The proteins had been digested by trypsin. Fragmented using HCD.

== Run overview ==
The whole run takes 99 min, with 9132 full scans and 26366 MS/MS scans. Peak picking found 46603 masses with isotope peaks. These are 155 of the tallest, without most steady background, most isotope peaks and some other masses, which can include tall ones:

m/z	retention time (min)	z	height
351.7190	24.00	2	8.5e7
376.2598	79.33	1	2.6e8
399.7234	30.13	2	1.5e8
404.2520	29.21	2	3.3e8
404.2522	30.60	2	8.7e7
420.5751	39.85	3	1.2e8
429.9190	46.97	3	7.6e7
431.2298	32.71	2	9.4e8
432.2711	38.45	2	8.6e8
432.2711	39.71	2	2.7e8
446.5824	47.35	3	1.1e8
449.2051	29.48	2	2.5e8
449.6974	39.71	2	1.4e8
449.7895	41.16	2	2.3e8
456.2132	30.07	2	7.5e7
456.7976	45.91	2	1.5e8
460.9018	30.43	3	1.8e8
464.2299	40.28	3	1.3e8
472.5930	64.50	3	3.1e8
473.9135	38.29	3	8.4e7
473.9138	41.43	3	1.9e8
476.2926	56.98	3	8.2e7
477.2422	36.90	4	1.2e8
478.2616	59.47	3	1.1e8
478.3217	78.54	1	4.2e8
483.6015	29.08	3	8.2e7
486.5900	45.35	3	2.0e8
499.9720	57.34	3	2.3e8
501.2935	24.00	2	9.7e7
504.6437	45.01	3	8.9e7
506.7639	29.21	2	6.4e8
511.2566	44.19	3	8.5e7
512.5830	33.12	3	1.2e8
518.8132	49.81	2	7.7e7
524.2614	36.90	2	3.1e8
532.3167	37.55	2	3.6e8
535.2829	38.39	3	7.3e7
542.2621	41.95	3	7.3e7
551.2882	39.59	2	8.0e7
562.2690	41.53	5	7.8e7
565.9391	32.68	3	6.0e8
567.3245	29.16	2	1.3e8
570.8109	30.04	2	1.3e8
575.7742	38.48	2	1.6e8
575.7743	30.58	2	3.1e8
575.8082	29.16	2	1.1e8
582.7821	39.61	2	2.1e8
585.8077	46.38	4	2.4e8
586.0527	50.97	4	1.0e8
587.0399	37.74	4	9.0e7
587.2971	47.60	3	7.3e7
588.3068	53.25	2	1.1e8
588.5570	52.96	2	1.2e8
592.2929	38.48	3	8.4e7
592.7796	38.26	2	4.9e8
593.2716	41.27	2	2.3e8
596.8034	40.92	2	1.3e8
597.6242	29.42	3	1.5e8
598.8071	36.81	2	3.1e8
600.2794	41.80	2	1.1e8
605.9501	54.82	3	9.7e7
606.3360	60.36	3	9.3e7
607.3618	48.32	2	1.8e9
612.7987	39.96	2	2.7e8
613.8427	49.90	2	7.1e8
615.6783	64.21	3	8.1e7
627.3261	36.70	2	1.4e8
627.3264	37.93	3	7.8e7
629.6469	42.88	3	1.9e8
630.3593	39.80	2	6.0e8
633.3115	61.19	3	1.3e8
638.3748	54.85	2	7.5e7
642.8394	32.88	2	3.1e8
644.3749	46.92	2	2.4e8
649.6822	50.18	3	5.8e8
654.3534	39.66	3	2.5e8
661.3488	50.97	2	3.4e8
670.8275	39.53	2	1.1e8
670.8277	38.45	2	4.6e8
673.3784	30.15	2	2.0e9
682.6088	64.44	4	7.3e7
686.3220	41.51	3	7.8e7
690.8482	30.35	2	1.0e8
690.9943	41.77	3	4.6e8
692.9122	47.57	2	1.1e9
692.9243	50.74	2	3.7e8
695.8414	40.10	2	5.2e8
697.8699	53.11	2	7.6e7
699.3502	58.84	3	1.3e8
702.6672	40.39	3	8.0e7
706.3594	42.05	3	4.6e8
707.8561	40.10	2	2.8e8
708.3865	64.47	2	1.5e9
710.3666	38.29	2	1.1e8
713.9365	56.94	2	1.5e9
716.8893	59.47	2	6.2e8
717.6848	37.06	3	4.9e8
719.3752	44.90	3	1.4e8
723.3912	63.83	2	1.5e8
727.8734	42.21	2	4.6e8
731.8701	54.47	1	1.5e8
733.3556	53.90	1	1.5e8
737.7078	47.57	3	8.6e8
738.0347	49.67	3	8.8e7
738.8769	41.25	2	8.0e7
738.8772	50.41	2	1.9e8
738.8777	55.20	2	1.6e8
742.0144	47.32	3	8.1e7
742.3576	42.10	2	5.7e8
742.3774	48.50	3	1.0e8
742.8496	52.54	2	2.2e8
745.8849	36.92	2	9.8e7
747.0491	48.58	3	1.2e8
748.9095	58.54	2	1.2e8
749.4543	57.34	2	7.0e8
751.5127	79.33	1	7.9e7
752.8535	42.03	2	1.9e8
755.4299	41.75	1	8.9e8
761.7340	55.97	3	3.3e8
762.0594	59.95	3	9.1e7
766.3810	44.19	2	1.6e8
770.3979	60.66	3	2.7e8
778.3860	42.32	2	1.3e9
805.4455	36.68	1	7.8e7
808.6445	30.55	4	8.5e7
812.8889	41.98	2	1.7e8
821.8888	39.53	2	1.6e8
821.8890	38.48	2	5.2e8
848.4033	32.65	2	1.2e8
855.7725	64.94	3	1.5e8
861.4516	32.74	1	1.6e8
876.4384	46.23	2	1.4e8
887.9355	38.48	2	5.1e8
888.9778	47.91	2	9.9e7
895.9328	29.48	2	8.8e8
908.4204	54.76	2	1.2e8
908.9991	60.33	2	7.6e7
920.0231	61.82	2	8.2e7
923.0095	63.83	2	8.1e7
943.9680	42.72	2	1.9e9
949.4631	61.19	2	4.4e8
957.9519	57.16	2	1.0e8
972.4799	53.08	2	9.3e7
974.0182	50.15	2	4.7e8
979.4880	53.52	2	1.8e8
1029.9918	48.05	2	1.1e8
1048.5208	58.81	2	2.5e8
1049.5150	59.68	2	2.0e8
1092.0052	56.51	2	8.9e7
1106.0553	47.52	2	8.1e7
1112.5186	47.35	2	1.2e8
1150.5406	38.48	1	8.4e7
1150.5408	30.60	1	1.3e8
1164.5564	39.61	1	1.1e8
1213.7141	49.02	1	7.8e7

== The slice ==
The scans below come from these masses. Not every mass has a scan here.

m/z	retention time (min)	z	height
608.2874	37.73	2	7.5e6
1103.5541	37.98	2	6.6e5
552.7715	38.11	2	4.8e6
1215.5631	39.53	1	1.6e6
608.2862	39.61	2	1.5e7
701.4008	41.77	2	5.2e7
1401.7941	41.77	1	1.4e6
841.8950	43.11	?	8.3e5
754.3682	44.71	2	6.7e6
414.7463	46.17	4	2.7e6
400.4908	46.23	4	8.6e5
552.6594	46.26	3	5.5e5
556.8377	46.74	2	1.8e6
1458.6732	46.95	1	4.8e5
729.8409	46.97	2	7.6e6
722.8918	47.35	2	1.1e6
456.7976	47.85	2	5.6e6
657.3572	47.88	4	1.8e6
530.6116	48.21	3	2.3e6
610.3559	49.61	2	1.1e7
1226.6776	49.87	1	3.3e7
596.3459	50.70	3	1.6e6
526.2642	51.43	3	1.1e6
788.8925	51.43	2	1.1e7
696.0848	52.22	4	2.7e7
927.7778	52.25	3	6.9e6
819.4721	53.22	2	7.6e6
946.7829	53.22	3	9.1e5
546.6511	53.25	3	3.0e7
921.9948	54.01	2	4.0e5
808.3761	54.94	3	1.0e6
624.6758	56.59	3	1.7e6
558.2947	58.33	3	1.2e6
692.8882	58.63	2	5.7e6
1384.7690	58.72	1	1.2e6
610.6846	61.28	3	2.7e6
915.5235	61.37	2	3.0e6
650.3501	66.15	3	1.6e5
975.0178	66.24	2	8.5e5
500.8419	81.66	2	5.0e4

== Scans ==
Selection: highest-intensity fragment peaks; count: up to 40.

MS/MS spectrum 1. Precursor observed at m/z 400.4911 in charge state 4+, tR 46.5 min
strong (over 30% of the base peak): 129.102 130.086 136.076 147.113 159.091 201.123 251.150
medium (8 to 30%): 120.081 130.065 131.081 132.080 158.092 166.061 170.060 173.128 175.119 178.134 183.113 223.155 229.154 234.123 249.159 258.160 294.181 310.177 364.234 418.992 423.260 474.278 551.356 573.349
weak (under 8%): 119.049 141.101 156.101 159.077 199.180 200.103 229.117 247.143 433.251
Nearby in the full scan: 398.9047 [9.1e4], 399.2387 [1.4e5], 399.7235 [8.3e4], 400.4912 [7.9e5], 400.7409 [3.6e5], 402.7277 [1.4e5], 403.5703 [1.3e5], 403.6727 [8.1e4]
Call: LLHLSAQWVKLYK
Confidence in the match: 90%
Matched peaks: 129.102: y1-H2O, 130.086: y1-NH3, 136.076: imm(Y), 147.113: y1, 159.091: imm(W), 199.180: a2, 310.177: y2, 364.234: b3, 423.260: y3, 551.356: y4

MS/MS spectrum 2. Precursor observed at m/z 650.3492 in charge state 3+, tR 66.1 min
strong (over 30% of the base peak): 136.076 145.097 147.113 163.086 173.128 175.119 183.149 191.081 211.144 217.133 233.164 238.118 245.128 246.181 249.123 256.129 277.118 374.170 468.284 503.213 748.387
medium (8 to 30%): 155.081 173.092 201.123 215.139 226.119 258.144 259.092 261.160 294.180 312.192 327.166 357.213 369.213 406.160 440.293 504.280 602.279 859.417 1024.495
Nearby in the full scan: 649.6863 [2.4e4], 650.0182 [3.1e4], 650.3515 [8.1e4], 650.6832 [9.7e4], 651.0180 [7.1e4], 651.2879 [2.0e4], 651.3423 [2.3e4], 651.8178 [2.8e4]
Call: ATTAPLTGVIFEPFEEVK
Confidence in the match: 90%
Matched peaks: 145.097: a2, 147.113: y1, 155.081: b2-H2O, 173.092: b2, 246.181: y2, 256.129: b3-H2O, 258.144: int(TGV), 294.180: int(PLT-H2O), 312.192: int(PLT), 327.166: b4-H2O, 357.213: y3-H2O, 369.213: int(PLTG), 374.170: int(FEP), 406.160: int(FEE), 468.284: int(PLTGV), 503.213: int(EPFE), 602.279: int(PFEEV), 748.387: y6, 859.417: y7-H2O, 1024.495: y8

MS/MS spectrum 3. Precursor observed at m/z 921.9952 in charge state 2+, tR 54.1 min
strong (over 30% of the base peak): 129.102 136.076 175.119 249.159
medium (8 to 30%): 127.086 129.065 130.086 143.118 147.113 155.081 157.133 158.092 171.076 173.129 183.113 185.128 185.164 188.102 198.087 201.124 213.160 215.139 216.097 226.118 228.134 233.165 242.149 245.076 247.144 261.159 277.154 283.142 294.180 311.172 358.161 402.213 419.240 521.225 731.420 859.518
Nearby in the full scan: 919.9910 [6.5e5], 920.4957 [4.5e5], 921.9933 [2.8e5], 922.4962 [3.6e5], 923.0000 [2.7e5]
Call: none found

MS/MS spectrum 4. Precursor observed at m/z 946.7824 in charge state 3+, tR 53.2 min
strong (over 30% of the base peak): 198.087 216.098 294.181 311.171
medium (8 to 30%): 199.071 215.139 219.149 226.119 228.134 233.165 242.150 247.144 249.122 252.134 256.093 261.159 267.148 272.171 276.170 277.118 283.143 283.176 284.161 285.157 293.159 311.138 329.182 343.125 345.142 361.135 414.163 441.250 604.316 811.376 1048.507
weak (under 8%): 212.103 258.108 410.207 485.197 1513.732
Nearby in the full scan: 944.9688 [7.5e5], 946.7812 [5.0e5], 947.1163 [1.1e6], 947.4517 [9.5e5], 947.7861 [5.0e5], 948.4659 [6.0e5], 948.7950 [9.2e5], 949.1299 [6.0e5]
Call: NTIFESGTDAAFASHK(+114.03)TNEVYFFK
Confidence in the match: 35%
Matched peaks: 198.087: b2-H2O, 199.071: b2-NH3, 215.139: int(TI), 216.098: b2, 233.165: int(IF-CO), 249.122: int(FE-CO), 258.108: int(DAA), 261.159: int(IF), 276.170: y2-H2O, 277.118: int(FE), 283.143: int(YF-CO), 294.181: y2, 311.138: int(YF), 311.171: b3-H2O, 329.182: b3, 345.142: int(TNE), 361.135: int(SGTD), 410.207: int(VYF), 441.250: y3, 604.316: y4, 1513.732: y11

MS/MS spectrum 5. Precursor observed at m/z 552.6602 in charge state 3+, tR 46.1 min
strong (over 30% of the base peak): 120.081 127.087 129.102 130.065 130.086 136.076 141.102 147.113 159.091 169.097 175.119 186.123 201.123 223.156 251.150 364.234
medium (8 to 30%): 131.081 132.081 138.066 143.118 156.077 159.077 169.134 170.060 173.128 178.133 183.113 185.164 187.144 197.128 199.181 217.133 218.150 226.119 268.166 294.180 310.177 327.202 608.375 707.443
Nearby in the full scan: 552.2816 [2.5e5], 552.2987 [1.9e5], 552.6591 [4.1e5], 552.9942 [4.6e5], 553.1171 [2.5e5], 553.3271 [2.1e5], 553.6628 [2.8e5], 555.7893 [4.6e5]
Call: LLHLSAQWVK(+57.02)LYK
Confidence in the match: 40%
Matched peaks: 129.102: y1-H2O, 130.086: y1-NH3, 136.076: imm(Y), 147.113: y1, 159.091: imm(W), 199.181: a2, 310.177: y2, 364.234: b3, 608.375: y4, 707.443: y5

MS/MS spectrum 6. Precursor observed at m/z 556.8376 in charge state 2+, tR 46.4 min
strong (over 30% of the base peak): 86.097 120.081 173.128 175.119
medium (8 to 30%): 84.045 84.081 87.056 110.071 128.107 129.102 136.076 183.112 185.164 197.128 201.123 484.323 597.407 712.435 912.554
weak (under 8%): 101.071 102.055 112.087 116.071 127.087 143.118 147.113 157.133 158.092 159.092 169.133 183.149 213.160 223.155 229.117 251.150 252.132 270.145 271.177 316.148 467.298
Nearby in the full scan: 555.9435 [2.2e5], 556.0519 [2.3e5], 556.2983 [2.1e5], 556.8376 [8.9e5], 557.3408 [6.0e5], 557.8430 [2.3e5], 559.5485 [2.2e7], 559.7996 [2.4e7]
Call: VTSLDLPVLR
Confidence in the match: 99%
Matched peaks: 86.097: imm(L/I), 112.087: imm(R-NH3), 158.092: y1-NH3, 169.133: int(PV-CO), 173.128: a2, 175.119: y1, 183.112: b2-H2O, 185.164: int(VL-CO), 197.128: int(PV), 201.123: b2, 213.160: int(VL), 229.117: int(LD), 270.145: b3-H2O, 271.177: y2-NH3, 316.148: int(SLD), 467.298: y4-NH3, 484.323: y4, 597.407: y5, 712.435: y6, 912.554: y8

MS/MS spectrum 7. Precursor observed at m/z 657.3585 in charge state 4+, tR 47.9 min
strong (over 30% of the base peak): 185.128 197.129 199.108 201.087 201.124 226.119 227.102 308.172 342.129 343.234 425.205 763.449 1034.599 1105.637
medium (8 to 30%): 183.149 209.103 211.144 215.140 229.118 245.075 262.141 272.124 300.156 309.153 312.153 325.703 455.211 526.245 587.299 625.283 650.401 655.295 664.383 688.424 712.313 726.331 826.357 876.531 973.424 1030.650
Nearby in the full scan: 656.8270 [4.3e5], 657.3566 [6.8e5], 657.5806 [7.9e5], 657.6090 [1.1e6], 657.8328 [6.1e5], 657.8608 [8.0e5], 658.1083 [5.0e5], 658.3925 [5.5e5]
Call: VPEDLAEAITDNKEAPAIVHAVPVK
Confidence in the match: 60%
Matched peaks: 197.129: b2, 325.703: y6²⁺, 343.234: y3, 650.401: y6, 1030.650: y10

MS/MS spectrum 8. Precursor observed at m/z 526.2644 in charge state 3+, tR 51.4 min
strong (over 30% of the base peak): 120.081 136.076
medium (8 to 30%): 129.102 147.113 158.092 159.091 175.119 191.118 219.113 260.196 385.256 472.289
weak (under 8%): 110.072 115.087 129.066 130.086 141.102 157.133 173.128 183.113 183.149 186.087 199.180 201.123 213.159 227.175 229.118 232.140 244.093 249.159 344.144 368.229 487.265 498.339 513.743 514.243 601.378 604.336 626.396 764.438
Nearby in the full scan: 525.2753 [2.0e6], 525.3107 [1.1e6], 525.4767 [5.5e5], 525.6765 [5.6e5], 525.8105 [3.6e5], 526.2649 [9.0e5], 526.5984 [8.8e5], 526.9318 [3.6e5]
Call: AGGEC(+57.02)LTFDQLPLR
Confidence in the match: 90%
Matched peaks: 120.081: imm(F), 129.066: b2, 158.092: a3, 175.119: y1, 186.087: b3, 244.093: int(DQ), 368.229: y3-NH3, 385.256: y3, 498.339: y4, 626.396: y5

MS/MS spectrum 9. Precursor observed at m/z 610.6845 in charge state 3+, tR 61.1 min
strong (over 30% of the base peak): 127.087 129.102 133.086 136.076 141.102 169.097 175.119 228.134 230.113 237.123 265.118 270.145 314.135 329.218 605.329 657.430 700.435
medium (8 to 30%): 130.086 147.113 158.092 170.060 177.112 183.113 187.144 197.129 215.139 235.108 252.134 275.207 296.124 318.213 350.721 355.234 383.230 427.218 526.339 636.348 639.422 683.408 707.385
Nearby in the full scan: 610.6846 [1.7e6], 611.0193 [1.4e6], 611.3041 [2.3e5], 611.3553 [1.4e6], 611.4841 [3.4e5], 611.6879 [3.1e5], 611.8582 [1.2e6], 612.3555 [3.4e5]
Call: TYLNLPSEIVPATLK(+43.01)K
Confidence in the match: 35%
Matched peaks: 129.102: y1-H2O, 130.086: y1-NH3, 136.076: imm(Y), 147.113: y1, 237.123: a2, 252.134: int(PAT-H2O), 265.118: b2, 270.145: int(PAT), 296.124: int(PSE-H2O), 314.135: int(PSE), 318.213: y2, 350.721: y6²⁺, 383.230: int(PATL), 427.218: int(LPSE), 605.329: b5, 683.408: y6-NH3, 700.435: y6

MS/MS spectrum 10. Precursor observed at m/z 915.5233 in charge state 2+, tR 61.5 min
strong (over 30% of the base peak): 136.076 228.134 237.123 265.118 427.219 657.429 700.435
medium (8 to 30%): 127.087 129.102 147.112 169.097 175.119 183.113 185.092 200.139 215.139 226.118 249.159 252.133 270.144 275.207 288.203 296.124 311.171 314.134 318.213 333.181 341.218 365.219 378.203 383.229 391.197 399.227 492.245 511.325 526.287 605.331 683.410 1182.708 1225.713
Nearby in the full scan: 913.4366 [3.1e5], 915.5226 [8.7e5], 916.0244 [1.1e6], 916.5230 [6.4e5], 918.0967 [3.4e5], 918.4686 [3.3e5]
Call: not identified

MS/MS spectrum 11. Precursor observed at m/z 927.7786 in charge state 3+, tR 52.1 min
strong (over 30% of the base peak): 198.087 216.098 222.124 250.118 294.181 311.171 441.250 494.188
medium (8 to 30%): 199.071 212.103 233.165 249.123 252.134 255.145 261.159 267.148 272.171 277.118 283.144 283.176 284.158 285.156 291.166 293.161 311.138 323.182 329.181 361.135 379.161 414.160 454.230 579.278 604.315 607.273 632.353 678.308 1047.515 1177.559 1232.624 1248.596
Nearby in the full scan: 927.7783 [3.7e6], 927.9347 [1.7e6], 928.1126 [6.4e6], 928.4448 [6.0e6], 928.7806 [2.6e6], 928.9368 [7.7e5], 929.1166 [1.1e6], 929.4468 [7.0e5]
Call: NTIFESGTDAAFASHK(+57.02)TNEVYFFK
Confidence in the match: 30%
Matched peaks: 198.087: b2-H2O, 199.071: b2-NH3, 216.098: b2, 233.165: int(IF-CO), 249.123: int(FE-CO), 261.159: int(IF), 277.118: int(FE), 283.144: int(YF-CO), 294.181: y2, 311.138: int(YF), 311.171: b3-H2O, 323.182: int(HK(+57.02)), 329.181: b3, 361.135: int(SGTD), 441.250: y3, 604.315: y4, 1047.515: y8, 1232.624: y9

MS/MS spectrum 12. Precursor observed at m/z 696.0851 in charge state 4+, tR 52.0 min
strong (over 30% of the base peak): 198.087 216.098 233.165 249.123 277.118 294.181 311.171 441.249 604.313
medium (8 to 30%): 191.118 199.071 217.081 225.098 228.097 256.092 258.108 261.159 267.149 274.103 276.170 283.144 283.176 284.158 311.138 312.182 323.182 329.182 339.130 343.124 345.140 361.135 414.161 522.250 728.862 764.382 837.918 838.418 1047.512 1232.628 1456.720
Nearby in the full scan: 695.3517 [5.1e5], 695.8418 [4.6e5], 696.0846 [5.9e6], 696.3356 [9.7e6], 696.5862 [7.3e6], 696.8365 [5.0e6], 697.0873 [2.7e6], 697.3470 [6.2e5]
Call: NTIFESGTDAAFASHK(+57.02)TNEVYFFK
Confidence in the match: 35%
Matched peaks: 198.087: b2-H2O, 199.071: b2-NH3, 216.098: b2, 217.081: int(ES), 225.098: int(SH), 233.165: int(IF-CO), 249.123: int(FE-CO), 256.092: int(ESG-H2O), 258.108: int(DAA), 261.159: int(IF), 274.103: int(ESG), 276.170: y2-H2O, 277.118: int(FE), 283.144: int(YF-CO), 294.181: y2, 311.138: int(YF), 311.171: b3-H2O, 323.182: int(HK(+57.02)), 329.182: b3, 345.140: int(TNE), 361.135: int(SGTD), 441.249: y3, 604.313: y4, 728.862: y11²⁺, 764.382: y12²⁺, 837.918: y13²⁺, 838.418: y13²⁺+i, 1047.512: y8, 1232.628: y9, 1456.720: y11

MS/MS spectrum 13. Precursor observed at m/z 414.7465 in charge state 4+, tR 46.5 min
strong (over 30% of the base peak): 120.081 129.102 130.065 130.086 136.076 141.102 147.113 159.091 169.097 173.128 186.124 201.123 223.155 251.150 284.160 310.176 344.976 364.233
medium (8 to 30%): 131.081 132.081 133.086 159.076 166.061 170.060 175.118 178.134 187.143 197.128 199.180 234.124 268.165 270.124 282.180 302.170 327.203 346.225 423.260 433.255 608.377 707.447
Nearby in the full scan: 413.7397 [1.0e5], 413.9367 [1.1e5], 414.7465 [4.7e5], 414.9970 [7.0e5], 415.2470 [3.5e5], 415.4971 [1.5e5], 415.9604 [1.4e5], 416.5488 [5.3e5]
Against scan 1, this peptide measures about 57.02 Da heavier. The peaks in common include scan 1's b3, y1, y2 and y3. Moved by the same mass: that scan's y4 to 608.377.
Call: LLHLSAQWVK(+57.02)LYK
Confidence in the match: 85%
Matched peaks: 129.102: y1-H2O, 130.086: y1-NH3, 136.076: imm(Y), 147.113: y1, 159.091: imm(W), 199.180: a2, 310.176: y2, 346.225: b3-H2O, 364.233: b3, 423.260: y3, 608.377: y4, 707.447: y5

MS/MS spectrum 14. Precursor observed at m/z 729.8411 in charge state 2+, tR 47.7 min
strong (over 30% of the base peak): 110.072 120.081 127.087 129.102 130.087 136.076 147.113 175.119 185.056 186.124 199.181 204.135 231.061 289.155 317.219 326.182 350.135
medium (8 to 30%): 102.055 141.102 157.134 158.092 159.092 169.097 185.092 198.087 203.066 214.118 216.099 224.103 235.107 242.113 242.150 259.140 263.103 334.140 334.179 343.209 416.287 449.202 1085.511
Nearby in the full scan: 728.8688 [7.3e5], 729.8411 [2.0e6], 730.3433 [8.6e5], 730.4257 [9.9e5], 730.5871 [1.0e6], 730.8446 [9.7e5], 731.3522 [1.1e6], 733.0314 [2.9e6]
Call: DDNTTFDAYVIGK
Confidence in the match: 90%
Matched peaks: 120.081: imm(F), 129.102: y1-H2O, 130.087: y1-NH3, 136.076: imm(Y), 147.113: y1, 186.124: y2-H2O, 203.066: a2, 204.135: y2, 231.061: b2, 317.219: y3, 334.140: int(FDA), 334.179: int(AYV), 350.135: int(DAY), 416.287: y4, 449.202: int(DAYV)

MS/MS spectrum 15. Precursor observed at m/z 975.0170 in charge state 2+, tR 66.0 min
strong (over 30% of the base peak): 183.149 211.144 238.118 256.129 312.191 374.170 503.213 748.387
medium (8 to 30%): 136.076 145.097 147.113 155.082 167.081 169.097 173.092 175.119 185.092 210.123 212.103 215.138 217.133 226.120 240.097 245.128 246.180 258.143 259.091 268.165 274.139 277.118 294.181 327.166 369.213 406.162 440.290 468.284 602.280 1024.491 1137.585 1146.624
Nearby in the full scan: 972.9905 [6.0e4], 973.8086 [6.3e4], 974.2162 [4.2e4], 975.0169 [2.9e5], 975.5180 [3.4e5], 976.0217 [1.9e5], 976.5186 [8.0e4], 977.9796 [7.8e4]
The same neutral mass as scan 2, at another charge and at about the same time. Shared peaks include scan 2's b2, y1, y2, y6 and y8.
Call: ATTAPLTGVIFEPFEEVK
Confidence in the match: 90%
Matched peaks: 145.097: a2, 147.113: y1, 155.082: b2-H2O, 173.092: b2, 246.180: y2, 256.129: b3-H2O, 258.143: int(TGV), 274.139: b3, 294.181: int(PLT-H2O), 312.191: int(PLT), 327.166: b4-H2O, 369.213: int(PLTG), 374.170: int(FEP), 406.162: int(FEE), 468.284: int(PLTGV), 503.213: int(EPFE), 602.280: int(PFEEV), 748.387: y6, 1024.491: y8, 1137.585: y9

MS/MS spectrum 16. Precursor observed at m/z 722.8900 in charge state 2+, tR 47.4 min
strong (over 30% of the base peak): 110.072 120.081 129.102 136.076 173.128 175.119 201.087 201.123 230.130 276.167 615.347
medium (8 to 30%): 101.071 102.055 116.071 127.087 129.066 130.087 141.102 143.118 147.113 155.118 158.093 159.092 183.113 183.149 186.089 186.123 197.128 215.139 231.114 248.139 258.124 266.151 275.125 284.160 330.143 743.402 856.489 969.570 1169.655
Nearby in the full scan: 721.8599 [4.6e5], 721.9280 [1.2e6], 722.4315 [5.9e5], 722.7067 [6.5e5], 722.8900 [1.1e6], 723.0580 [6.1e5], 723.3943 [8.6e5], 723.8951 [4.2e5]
Call: QFAELIQPIETR
Confidence in the match: 99%
Matched peaks: 101.071: a1, 102.055: imm(E), 120.081: imm(F), 158.093: y1-NH3, 175.119: y1, 248.139: a2, 258.124: b2-H2O, 276.167: y2, 330.143: b3-NH3, 615.347: y5, 743.402: y6, 856.489: y7, 969.570: y8, 1169.655: y10

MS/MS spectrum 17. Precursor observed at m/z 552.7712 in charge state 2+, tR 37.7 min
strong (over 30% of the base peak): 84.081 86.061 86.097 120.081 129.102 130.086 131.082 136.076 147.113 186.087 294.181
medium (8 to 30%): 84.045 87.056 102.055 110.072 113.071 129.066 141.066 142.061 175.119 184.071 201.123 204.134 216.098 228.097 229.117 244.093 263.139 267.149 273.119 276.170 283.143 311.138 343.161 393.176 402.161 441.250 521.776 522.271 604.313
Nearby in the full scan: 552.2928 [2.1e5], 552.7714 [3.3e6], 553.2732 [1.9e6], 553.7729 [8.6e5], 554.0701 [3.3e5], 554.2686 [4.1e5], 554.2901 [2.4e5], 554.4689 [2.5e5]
Call: (+57.02)-TNEVYFFK
Confidence in the match: 70%
Matched peaks: 84.045: imm(E-H2O), 84.081: imm(K-NH3), 87.056: imm(N), 102.055: imm(E), 120.081: imm(F), 129.102: y1-H2O, 130.086: y1-NH3, 131.082: a1, 136.076: imm(Y), 147.113: y1, 273.119: b2, 276.170: y2-H2O, 294.181: y2, 343.161: int(NEV), 402.161: b3, 441.250: y3, 604.313: y4

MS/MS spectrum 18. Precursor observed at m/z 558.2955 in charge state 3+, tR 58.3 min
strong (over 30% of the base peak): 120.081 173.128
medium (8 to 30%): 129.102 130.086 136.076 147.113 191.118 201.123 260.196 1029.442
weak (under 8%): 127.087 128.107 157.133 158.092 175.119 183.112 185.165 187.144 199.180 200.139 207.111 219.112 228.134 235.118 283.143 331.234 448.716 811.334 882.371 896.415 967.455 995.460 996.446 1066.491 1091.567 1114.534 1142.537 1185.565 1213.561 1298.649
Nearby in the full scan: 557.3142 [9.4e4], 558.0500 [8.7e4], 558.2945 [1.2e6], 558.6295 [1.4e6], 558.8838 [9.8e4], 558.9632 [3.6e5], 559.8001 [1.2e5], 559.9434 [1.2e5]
Call: SLFAYFDRDNIALK
Confidence in the match: 85%
Matched peaks: 120.081: imm(F), 129.102: y1-H2O, 130.086: y1-NH3, 136.076: imm(Y), 147.113: y1, 173.128: a2, 183.112: b2-H2O, 191.118: int(FA-CO), 200.139: int(NI-CO), 201.123: b2, 219.112: int(FA), 228.134: int(NI), 260.196: y2, 331.234: y3

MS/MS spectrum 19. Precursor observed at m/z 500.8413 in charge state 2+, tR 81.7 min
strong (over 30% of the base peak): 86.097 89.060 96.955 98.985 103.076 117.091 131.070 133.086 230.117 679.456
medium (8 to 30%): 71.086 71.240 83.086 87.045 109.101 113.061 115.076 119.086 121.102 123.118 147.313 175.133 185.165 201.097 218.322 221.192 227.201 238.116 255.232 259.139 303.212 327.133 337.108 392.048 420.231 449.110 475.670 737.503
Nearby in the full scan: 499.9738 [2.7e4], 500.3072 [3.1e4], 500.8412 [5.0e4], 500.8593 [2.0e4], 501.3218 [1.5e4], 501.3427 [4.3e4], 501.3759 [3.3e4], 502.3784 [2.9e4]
Call: no confident match

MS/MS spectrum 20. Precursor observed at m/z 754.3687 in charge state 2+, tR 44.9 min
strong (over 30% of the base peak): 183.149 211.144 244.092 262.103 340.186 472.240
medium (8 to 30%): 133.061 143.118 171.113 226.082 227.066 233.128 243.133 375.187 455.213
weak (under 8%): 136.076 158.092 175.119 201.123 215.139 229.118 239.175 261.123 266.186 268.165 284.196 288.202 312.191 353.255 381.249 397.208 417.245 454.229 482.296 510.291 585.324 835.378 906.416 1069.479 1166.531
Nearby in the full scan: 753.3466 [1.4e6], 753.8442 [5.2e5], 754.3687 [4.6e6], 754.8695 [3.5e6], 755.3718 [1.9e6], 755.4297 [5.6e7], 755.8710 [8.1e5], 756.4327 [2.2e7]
Call: IDIPYASSEDELR
Confidence in the match: 90%
Matched peaks: 136.076: imm(Y), 158.092: y1-NH3, 175.119: y1, 201.123: a2, 229.118: b2, 288.202: y2, 417.245: y3, 835.378: y7, 906.416: y8, 1069.479: y9, 1166.531: y10

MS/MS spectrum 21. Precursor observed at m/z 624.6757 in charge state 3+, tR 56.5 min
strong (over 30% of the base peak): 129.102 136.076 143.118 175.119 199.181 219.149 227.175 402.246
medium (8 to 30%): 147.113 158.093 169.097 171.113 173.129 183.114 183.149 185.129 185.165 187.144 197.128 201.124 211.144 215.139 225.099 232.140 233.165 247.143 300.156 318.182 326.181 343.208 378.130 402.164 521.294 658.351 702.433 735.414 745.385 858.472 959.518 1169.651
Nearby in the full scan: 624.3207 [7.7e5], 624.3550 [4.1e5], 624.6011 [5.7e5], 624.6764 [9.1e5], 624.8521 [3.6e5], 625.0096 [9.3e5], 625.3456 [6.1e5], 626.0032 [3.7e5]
Call: IIVFDDPITLSHSLSSK
Confidence in the match: 99%
Matched peaks: 129.102: y1-H2O, 147.113: y1, 199.181: a2, 227.175: b2, 378.130: int(FDD), 521.294: y5, 658.351: y6, 745.385: y7, 858.472: y8, 959.518: y9, 1169.651: y11

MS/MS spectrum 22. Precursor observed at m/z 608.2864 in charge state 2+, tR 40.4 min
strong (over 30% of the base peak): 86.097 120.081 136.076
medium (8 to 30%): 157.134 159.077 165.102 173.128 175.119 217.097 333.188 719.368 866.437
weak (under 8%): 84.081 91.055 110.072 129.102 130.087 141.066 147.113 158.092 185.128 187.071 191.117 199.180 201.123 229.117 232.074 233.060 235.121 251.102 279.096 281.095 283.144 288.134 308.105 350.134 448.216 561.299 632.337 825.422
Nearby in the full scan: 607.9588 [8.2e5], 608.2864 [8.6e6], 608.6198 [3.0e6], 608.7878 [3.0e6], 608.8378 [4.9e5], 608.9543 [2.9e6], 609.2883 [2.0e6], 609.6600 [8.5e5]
Call: DAYFSAIDGTR
Confidence in the match: 99%
Matched peaks: 86.097: imm(L/I), 120.081: imm(F), 136.076: imm(Y), 157.134: int(AI-CO), 158.092: y1-NH3, 159.077: a2, 175.119: y1, 185.128: int(AI), 187.071: b2, 201.123: int(ID-CO), 229.117: int(ID), 333.188: y3, 350.134: b3, 448.216: y4, 561.299: y5, 632.337: y6, 719.368: y7, 866.437: y8

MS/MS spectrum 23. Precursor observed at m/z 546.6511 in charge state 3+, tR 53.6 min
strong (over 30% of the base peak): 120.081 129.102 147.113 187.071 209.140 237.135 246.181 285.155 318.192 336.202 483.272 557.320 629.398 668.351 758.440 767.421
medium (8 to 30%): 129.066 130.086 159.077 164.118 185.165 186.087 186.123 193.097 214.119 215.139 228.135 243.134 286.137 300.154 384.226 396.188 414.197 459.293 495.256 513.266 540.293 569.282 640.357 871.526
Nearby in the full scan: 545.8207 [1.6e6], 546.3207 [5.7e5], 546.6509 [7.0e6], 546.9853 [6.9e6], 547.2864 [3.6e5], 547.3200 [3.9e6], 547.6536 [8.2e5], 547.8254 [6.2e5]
Call: HVVFGQVIEGLNVVK
Confidence in the match: 99%
Matched peaks: 120.081: imm(F), 129.102: y1-H2O, 130.086: y1-NH3, 147.113: y1, 159.077: int(EG-CO), 186.087: int(GQ), 186.123: int(NV-CO), 187.071: int(EG), 209.140: a2, 214.119: int(NV), 215.139: int(IE-CO), 228.135: int(QV), 237.135: b2, 243.134: int(IE), 246.181: y2, 285.155: int(GQV), 300.154: int(IEG), 318.192: b3-H2O, 336.202: b3, 384.226: int(GLNV), 414.197: int(EGLN), 459.293: y4, 483.272: b4, 540.293: b5, 629.398: y6, 640.357: a6, 668.351: b6, 758.440: y7, 767.421: b7, 871.526: y8

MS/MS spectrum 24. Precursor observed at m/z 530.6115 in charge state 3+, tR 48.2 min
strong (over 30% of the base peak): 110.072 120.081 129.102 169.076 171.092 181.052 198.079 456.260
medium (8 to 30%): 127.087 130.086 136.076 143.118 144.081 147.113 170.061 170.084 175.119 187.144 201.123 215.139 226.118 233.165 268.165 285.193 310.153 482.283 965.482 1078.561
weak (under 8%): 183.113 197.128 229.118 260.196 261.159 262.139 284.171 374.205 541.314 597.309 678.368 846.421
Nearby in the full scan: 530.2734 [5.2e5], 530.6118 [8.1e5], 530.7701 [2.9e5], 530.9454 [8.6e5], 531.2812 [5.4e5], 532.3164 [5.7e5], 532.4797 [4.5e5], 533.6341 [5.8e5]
Call: YTHALGLELDLTDK isolated at M+1
Confidence in the match: 60%
Matched peaks: 110.072: imm(H), 129.102: y1-H2O, 130.086: y1-NH3, 136.076: imm(Y), 147.113: y1, 262.139: y2

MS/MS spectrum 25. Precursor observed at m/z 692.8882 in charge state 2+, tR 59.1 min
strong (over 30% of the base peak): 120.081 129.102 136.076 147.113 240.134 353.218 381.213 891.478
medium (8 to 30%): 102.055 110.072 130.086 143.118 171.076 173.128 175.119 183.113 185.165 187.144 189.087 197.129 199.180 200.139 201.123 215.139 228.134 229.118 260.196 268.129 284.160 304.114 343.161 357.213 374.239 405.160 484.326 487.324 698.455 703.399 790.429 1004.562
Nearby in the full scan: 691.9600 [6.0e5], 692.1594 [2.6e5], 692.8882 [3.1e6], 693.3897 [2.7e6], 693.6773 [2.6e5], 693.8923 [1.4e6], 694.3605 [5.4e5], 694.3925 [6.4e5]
Call: (-17.03)-QGVILTSTDLNIK
Confidence in the match: 99%
Matched peaks: 129.102: y1-H2O, 130.086: y1-NH3, 147.113: y1, 240.134: a3, 260.196: y2, 268.129: b3, 304.114: int(STD), 343.161: int(DLN), 353.218: a4, 357.213: y3-NH3, 374.239: y3, 381.213: b4, 405.160: int(TSTD), 487.324: y4, 703.399: y6, 790.429: y7, 891.478: y8, 1004.562: y9

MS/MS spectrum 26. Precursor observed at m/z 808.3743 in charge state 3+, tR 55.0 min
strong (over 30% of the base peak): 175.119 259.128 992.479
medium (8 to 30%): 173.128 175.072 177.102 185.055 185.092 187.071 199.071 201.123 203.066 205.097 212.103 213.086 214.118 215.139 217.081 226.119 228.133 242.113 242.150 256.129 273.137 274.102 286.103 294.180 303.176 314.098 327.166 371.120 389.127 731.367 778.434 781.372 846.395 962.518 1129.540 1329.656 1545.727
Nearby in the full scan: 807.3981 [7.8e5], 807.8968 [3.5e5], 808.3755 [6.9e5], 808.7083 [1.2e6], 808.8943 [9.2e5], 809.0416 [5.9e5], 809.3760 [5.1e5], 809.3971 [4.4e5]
Call: DSEGFASAISESLHPNPSSSFTR
Confidence in the match: 90%
Matched peaks: 175.072: a2, 175.119: y1, 185.055: b2-H2O, 203.066: b2, 274.102: int(SEG), 314.098: b3-H2O, 371.120: b4-H2O, 389.127: b4, 992.479: y9, 1129.540: y10, 1329.656: y12, 1545.727: y14

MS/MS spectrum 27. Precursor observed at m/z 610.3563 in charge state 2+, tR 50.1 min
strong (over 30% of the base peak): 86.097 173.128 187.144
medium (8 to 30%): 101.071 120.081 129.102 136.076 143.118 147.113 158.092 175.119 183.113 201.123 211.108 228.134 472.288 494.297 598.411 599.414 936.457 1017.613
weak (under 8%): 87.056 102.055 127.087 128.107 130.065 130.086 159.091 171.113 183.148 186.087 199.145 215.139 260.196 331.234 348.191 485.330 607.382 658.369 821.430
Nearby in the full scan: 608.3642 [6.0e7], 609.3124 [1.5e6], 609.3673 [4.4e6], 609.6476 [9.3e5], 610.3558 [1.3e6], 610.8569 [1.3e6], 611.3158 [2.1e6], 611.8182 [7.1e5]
Call: LNANSIIYALK
Confidence in the match: 50%
Other possibilities: LNANSILYALK, 50%
The I/L forms fit the peaks equally well.
Matched peaks for the leading candidate: 86.097: imm(L/I), 87.056: imm(N), 129.102: y1-H2O, 130.086: y1-NH3, 136.076: imm(Y), 147.113: y1, 211.108: b2-NH3, 228.134: b2, 260.196: y2, 331.234: y3, 348.191: int(IYA), 494.297: y4, 607.382: y5

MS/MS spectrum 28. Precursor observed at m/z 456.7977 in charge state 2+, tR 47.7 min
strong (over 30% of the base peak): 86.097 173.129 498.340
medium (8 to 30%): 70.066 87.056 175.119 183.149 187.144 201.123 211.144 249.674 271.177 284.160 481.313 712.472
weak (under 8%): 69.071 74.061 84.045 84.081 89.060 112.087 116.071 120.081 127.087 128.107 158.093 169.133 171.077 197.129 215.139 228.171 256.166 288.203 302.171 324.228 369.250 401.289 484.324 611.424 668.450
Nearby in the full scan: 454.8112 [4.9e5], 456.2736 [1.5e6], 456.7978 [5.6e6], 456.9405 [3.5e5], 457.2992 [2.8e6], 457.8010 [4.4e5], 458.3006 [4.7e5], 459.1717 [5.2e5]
Call: SLTLPILR
Confidence in the match: 99%
Matched peaks: 70.066: imm(P), 74.061: imm(T), 86.097: imm(L/I), 112.087: imm(R-NH3), 158.093: y1-NH3, 173.129: a2, 175.119: y1, 183.149: int(LP-CO), 187.144: int(LT-CO), 197.129: int(LT-H2O), 201.123: b2, 211.144: int(LP), 215.139: int(LT), 249.674: y4²⁺, 271.177: y2-NH3, 284.160: b3-H2O, 288.203: y2, 302.171: b3, 324.228: int(LPI), 401.289: y3, 481.313: y4-NH3, 498.340: y4, 611.424: y5, 712.472: y6

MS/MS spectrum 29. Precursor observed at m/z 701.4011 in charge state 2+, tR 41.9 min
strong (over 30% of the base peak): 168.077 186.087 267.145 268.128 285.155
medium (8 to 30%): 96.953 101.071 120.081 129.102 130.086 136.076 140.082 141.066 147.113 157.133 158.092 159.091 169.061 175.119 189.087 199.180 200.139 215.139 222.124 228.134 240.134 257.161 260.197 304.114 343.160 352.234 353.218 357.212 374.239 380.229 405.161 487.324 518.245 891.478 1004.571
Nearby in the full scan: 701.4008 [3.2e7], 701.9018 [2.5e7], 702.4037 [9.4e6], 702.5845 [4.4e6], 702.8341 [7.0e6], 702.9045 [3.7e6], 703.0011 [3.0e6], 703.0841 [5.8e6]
Against scan 25, this peptide measures about 17.03 Da heavier. Recurring here: scan 25's y1, y2, y3, y4 and y8. Shifted by that mass: scan 25's b3 to 285.155.
Call: QGVILTSTDLNIK
Confidence in the match: 99%
Matched peaks: 101.071: a1, 129.102: y1-H2O, 130.086: y1-NH3, 147.113: y1, 158.092: a2, 168.077: b2-H2O, 169.061: b2-NH3, 186.087: b2, 189.087: int(TS), 200.139: int(LN-CO), 215.139: int(LT), 228.134: int(LN), 257.161: a3, 260.197: y2, 267.145: b3-H2O, 268.128: b3-NH3, 285.155: b3, 304.114: int(STD), 343.160: int(DLN), 357.212: y3-NH3, 374.239: y3, 380.229: b4-H2O, 405.161: int(TSTD), 487.324: y4, 891.478: y8

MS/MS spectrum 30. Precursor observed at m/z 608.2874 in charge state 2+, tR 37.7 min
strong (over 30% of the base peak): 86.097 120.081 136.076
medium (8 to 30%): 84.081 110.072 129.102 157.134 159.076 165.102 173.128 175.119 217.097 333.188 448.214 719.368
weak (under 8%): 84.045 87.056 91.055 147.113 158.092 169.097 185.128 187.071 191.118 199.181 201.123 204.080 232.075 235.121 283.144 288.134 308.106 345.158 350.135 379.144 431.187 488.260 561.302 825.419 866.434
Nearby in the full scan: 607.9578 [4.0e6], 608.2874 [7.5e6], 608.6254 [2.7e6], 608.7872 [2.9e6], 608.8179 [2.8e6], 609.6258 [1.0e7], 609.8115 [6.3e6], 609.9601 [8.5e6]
Same precursor as scan 22, but 3 min earlier. Shared peaks include that scan's b2, b3, y1, y3, y4, y5, y7 and y8.
Call: DAYFSAIDGTR
Confidence in the match: 99%
Matched peaks: 86.097: imm(L/I), 120.081: imm(F), 136.076: imm(Y), 157.134: int(AI-CO), 158.092: y1-NH3, 159.076: a2, 175.119: y1, 185.128: int(AI), 187.071: b2, 333.188: y3, 350.135: b3, 431.187: y4-NH3, 448.214: y4, 561.302: y5, 719.368: y7, 866.434: y8

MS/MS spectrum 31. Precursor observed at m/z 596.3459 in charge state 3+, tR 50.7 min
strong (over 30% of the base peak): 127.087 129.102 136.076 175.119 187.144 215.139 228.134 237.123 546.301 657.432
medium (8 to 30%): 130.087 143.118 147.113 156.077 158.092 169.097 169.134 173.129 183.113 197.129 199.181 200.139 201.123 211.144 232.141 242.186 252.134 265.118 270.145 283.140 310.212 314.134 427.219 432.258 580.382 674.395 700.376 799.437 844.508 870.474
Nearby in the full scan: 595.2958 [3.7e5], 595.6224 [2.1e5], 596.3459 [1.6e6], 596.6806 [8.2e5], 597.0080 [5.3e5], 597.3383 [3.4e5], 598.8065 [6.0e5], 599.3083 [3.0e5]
Call: TYLNLPSEIVPATLKK
Confidence in the match: 60%
Matched peaks: 129.102: y1-H2O, 130.087: y1-NH3, 136.076: imm(Y), 147.113: y1, 237.123: a2, 252.134: int(PAT-H2O), 265.118: b2, 270.145: int(PAT), 310.212: int(IVP), 314.134: int(PSE), 427.219: int(LPSE), 657.432: y6

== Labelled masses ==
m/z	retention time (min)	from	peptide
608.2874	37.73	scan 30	DAYFSAIDGTR
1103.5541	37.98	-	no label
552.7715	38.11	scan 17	(+57.02)-TNEVYFFK (uncertain)
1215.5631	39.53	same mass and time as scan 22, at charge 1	DAYFSAIDGTR
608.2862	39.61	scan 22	DAYFSAIDGTR
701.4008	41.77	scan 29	QGVILTSTDLNIK
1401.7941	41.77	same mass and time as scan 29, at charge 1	QGVILTSTDLNIK
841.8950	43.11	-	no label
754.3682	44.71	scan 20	IDIPYASSEDELR
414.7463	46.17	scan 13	LLHLSAQWVK(+57.02)LYK
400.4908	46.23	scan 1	LLHLSAQWVKLYK
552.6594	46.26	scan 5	LLHLSAQWVK(+57.02)LYK (only a guess)
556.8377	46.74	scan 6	VTSLDLPVLR
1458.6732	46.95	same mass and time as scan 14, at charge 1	DDNTTFDAYVIGK
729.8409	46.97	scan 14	DDNTTFDAYVIGK
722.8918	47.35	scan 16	QFAELIQPIETR
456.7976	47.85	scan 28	SLTLPILR
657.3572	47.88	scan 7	VPEDLAEAITDNKEAPAIVHAVPVK (uncertain)
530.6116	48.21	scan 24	YTHALGLELDLTDK isolated at M+1 (uncertain)
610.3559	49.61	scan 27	LNANSIIYALK (I or L uncertain)
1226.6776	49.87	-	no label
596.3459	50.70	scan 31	TYLNLPSEIVPATLKK (uncertain)
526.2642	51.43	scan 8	AGGEC(+57.02)LTFDQLPLR
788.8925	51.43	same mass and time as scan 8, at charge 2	AGGEC(+57.02)LTFDQLPLR
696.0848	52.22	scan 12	NTIFESGTDAAFASHK(+57.02)TNEVYFFK (only a guess)
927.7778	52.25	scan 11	NTIFESGTDAAFASHK(+57.02)TNEVYFFK (only a guess)
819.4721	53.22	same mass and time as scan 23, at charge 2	HVVFGQVIEGLNVVK
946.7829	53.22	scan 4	NTIFESGTDAAFASHK(+114.03)TNEVYFFK (only a guess)
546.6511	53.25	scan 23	HVVFGQVIEGLNVVK
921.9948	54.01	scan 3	no label
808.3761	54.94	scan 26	DSEGFASAISESLHPNPSSSFTR
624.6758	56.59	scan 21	IIVFDDPITLSHSLSSK
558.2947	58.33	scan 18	SLFAYFDRDNIALK
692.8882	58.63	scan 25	(-17.03)-QGVILTSTDLNIK
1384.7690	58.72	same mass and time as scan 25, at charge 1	(-17.03)-QGVILTSTDLNIK
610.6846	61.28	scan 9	TYLNLPSEIVPATLK(+43.01)K (only a guess)
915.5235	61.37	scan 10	no label
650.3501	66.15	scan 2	ATTAPLTGVIFEPFEEVK
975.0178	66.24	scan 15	ATTAPLTGVIFEPFEEVK
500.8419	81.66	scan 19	no label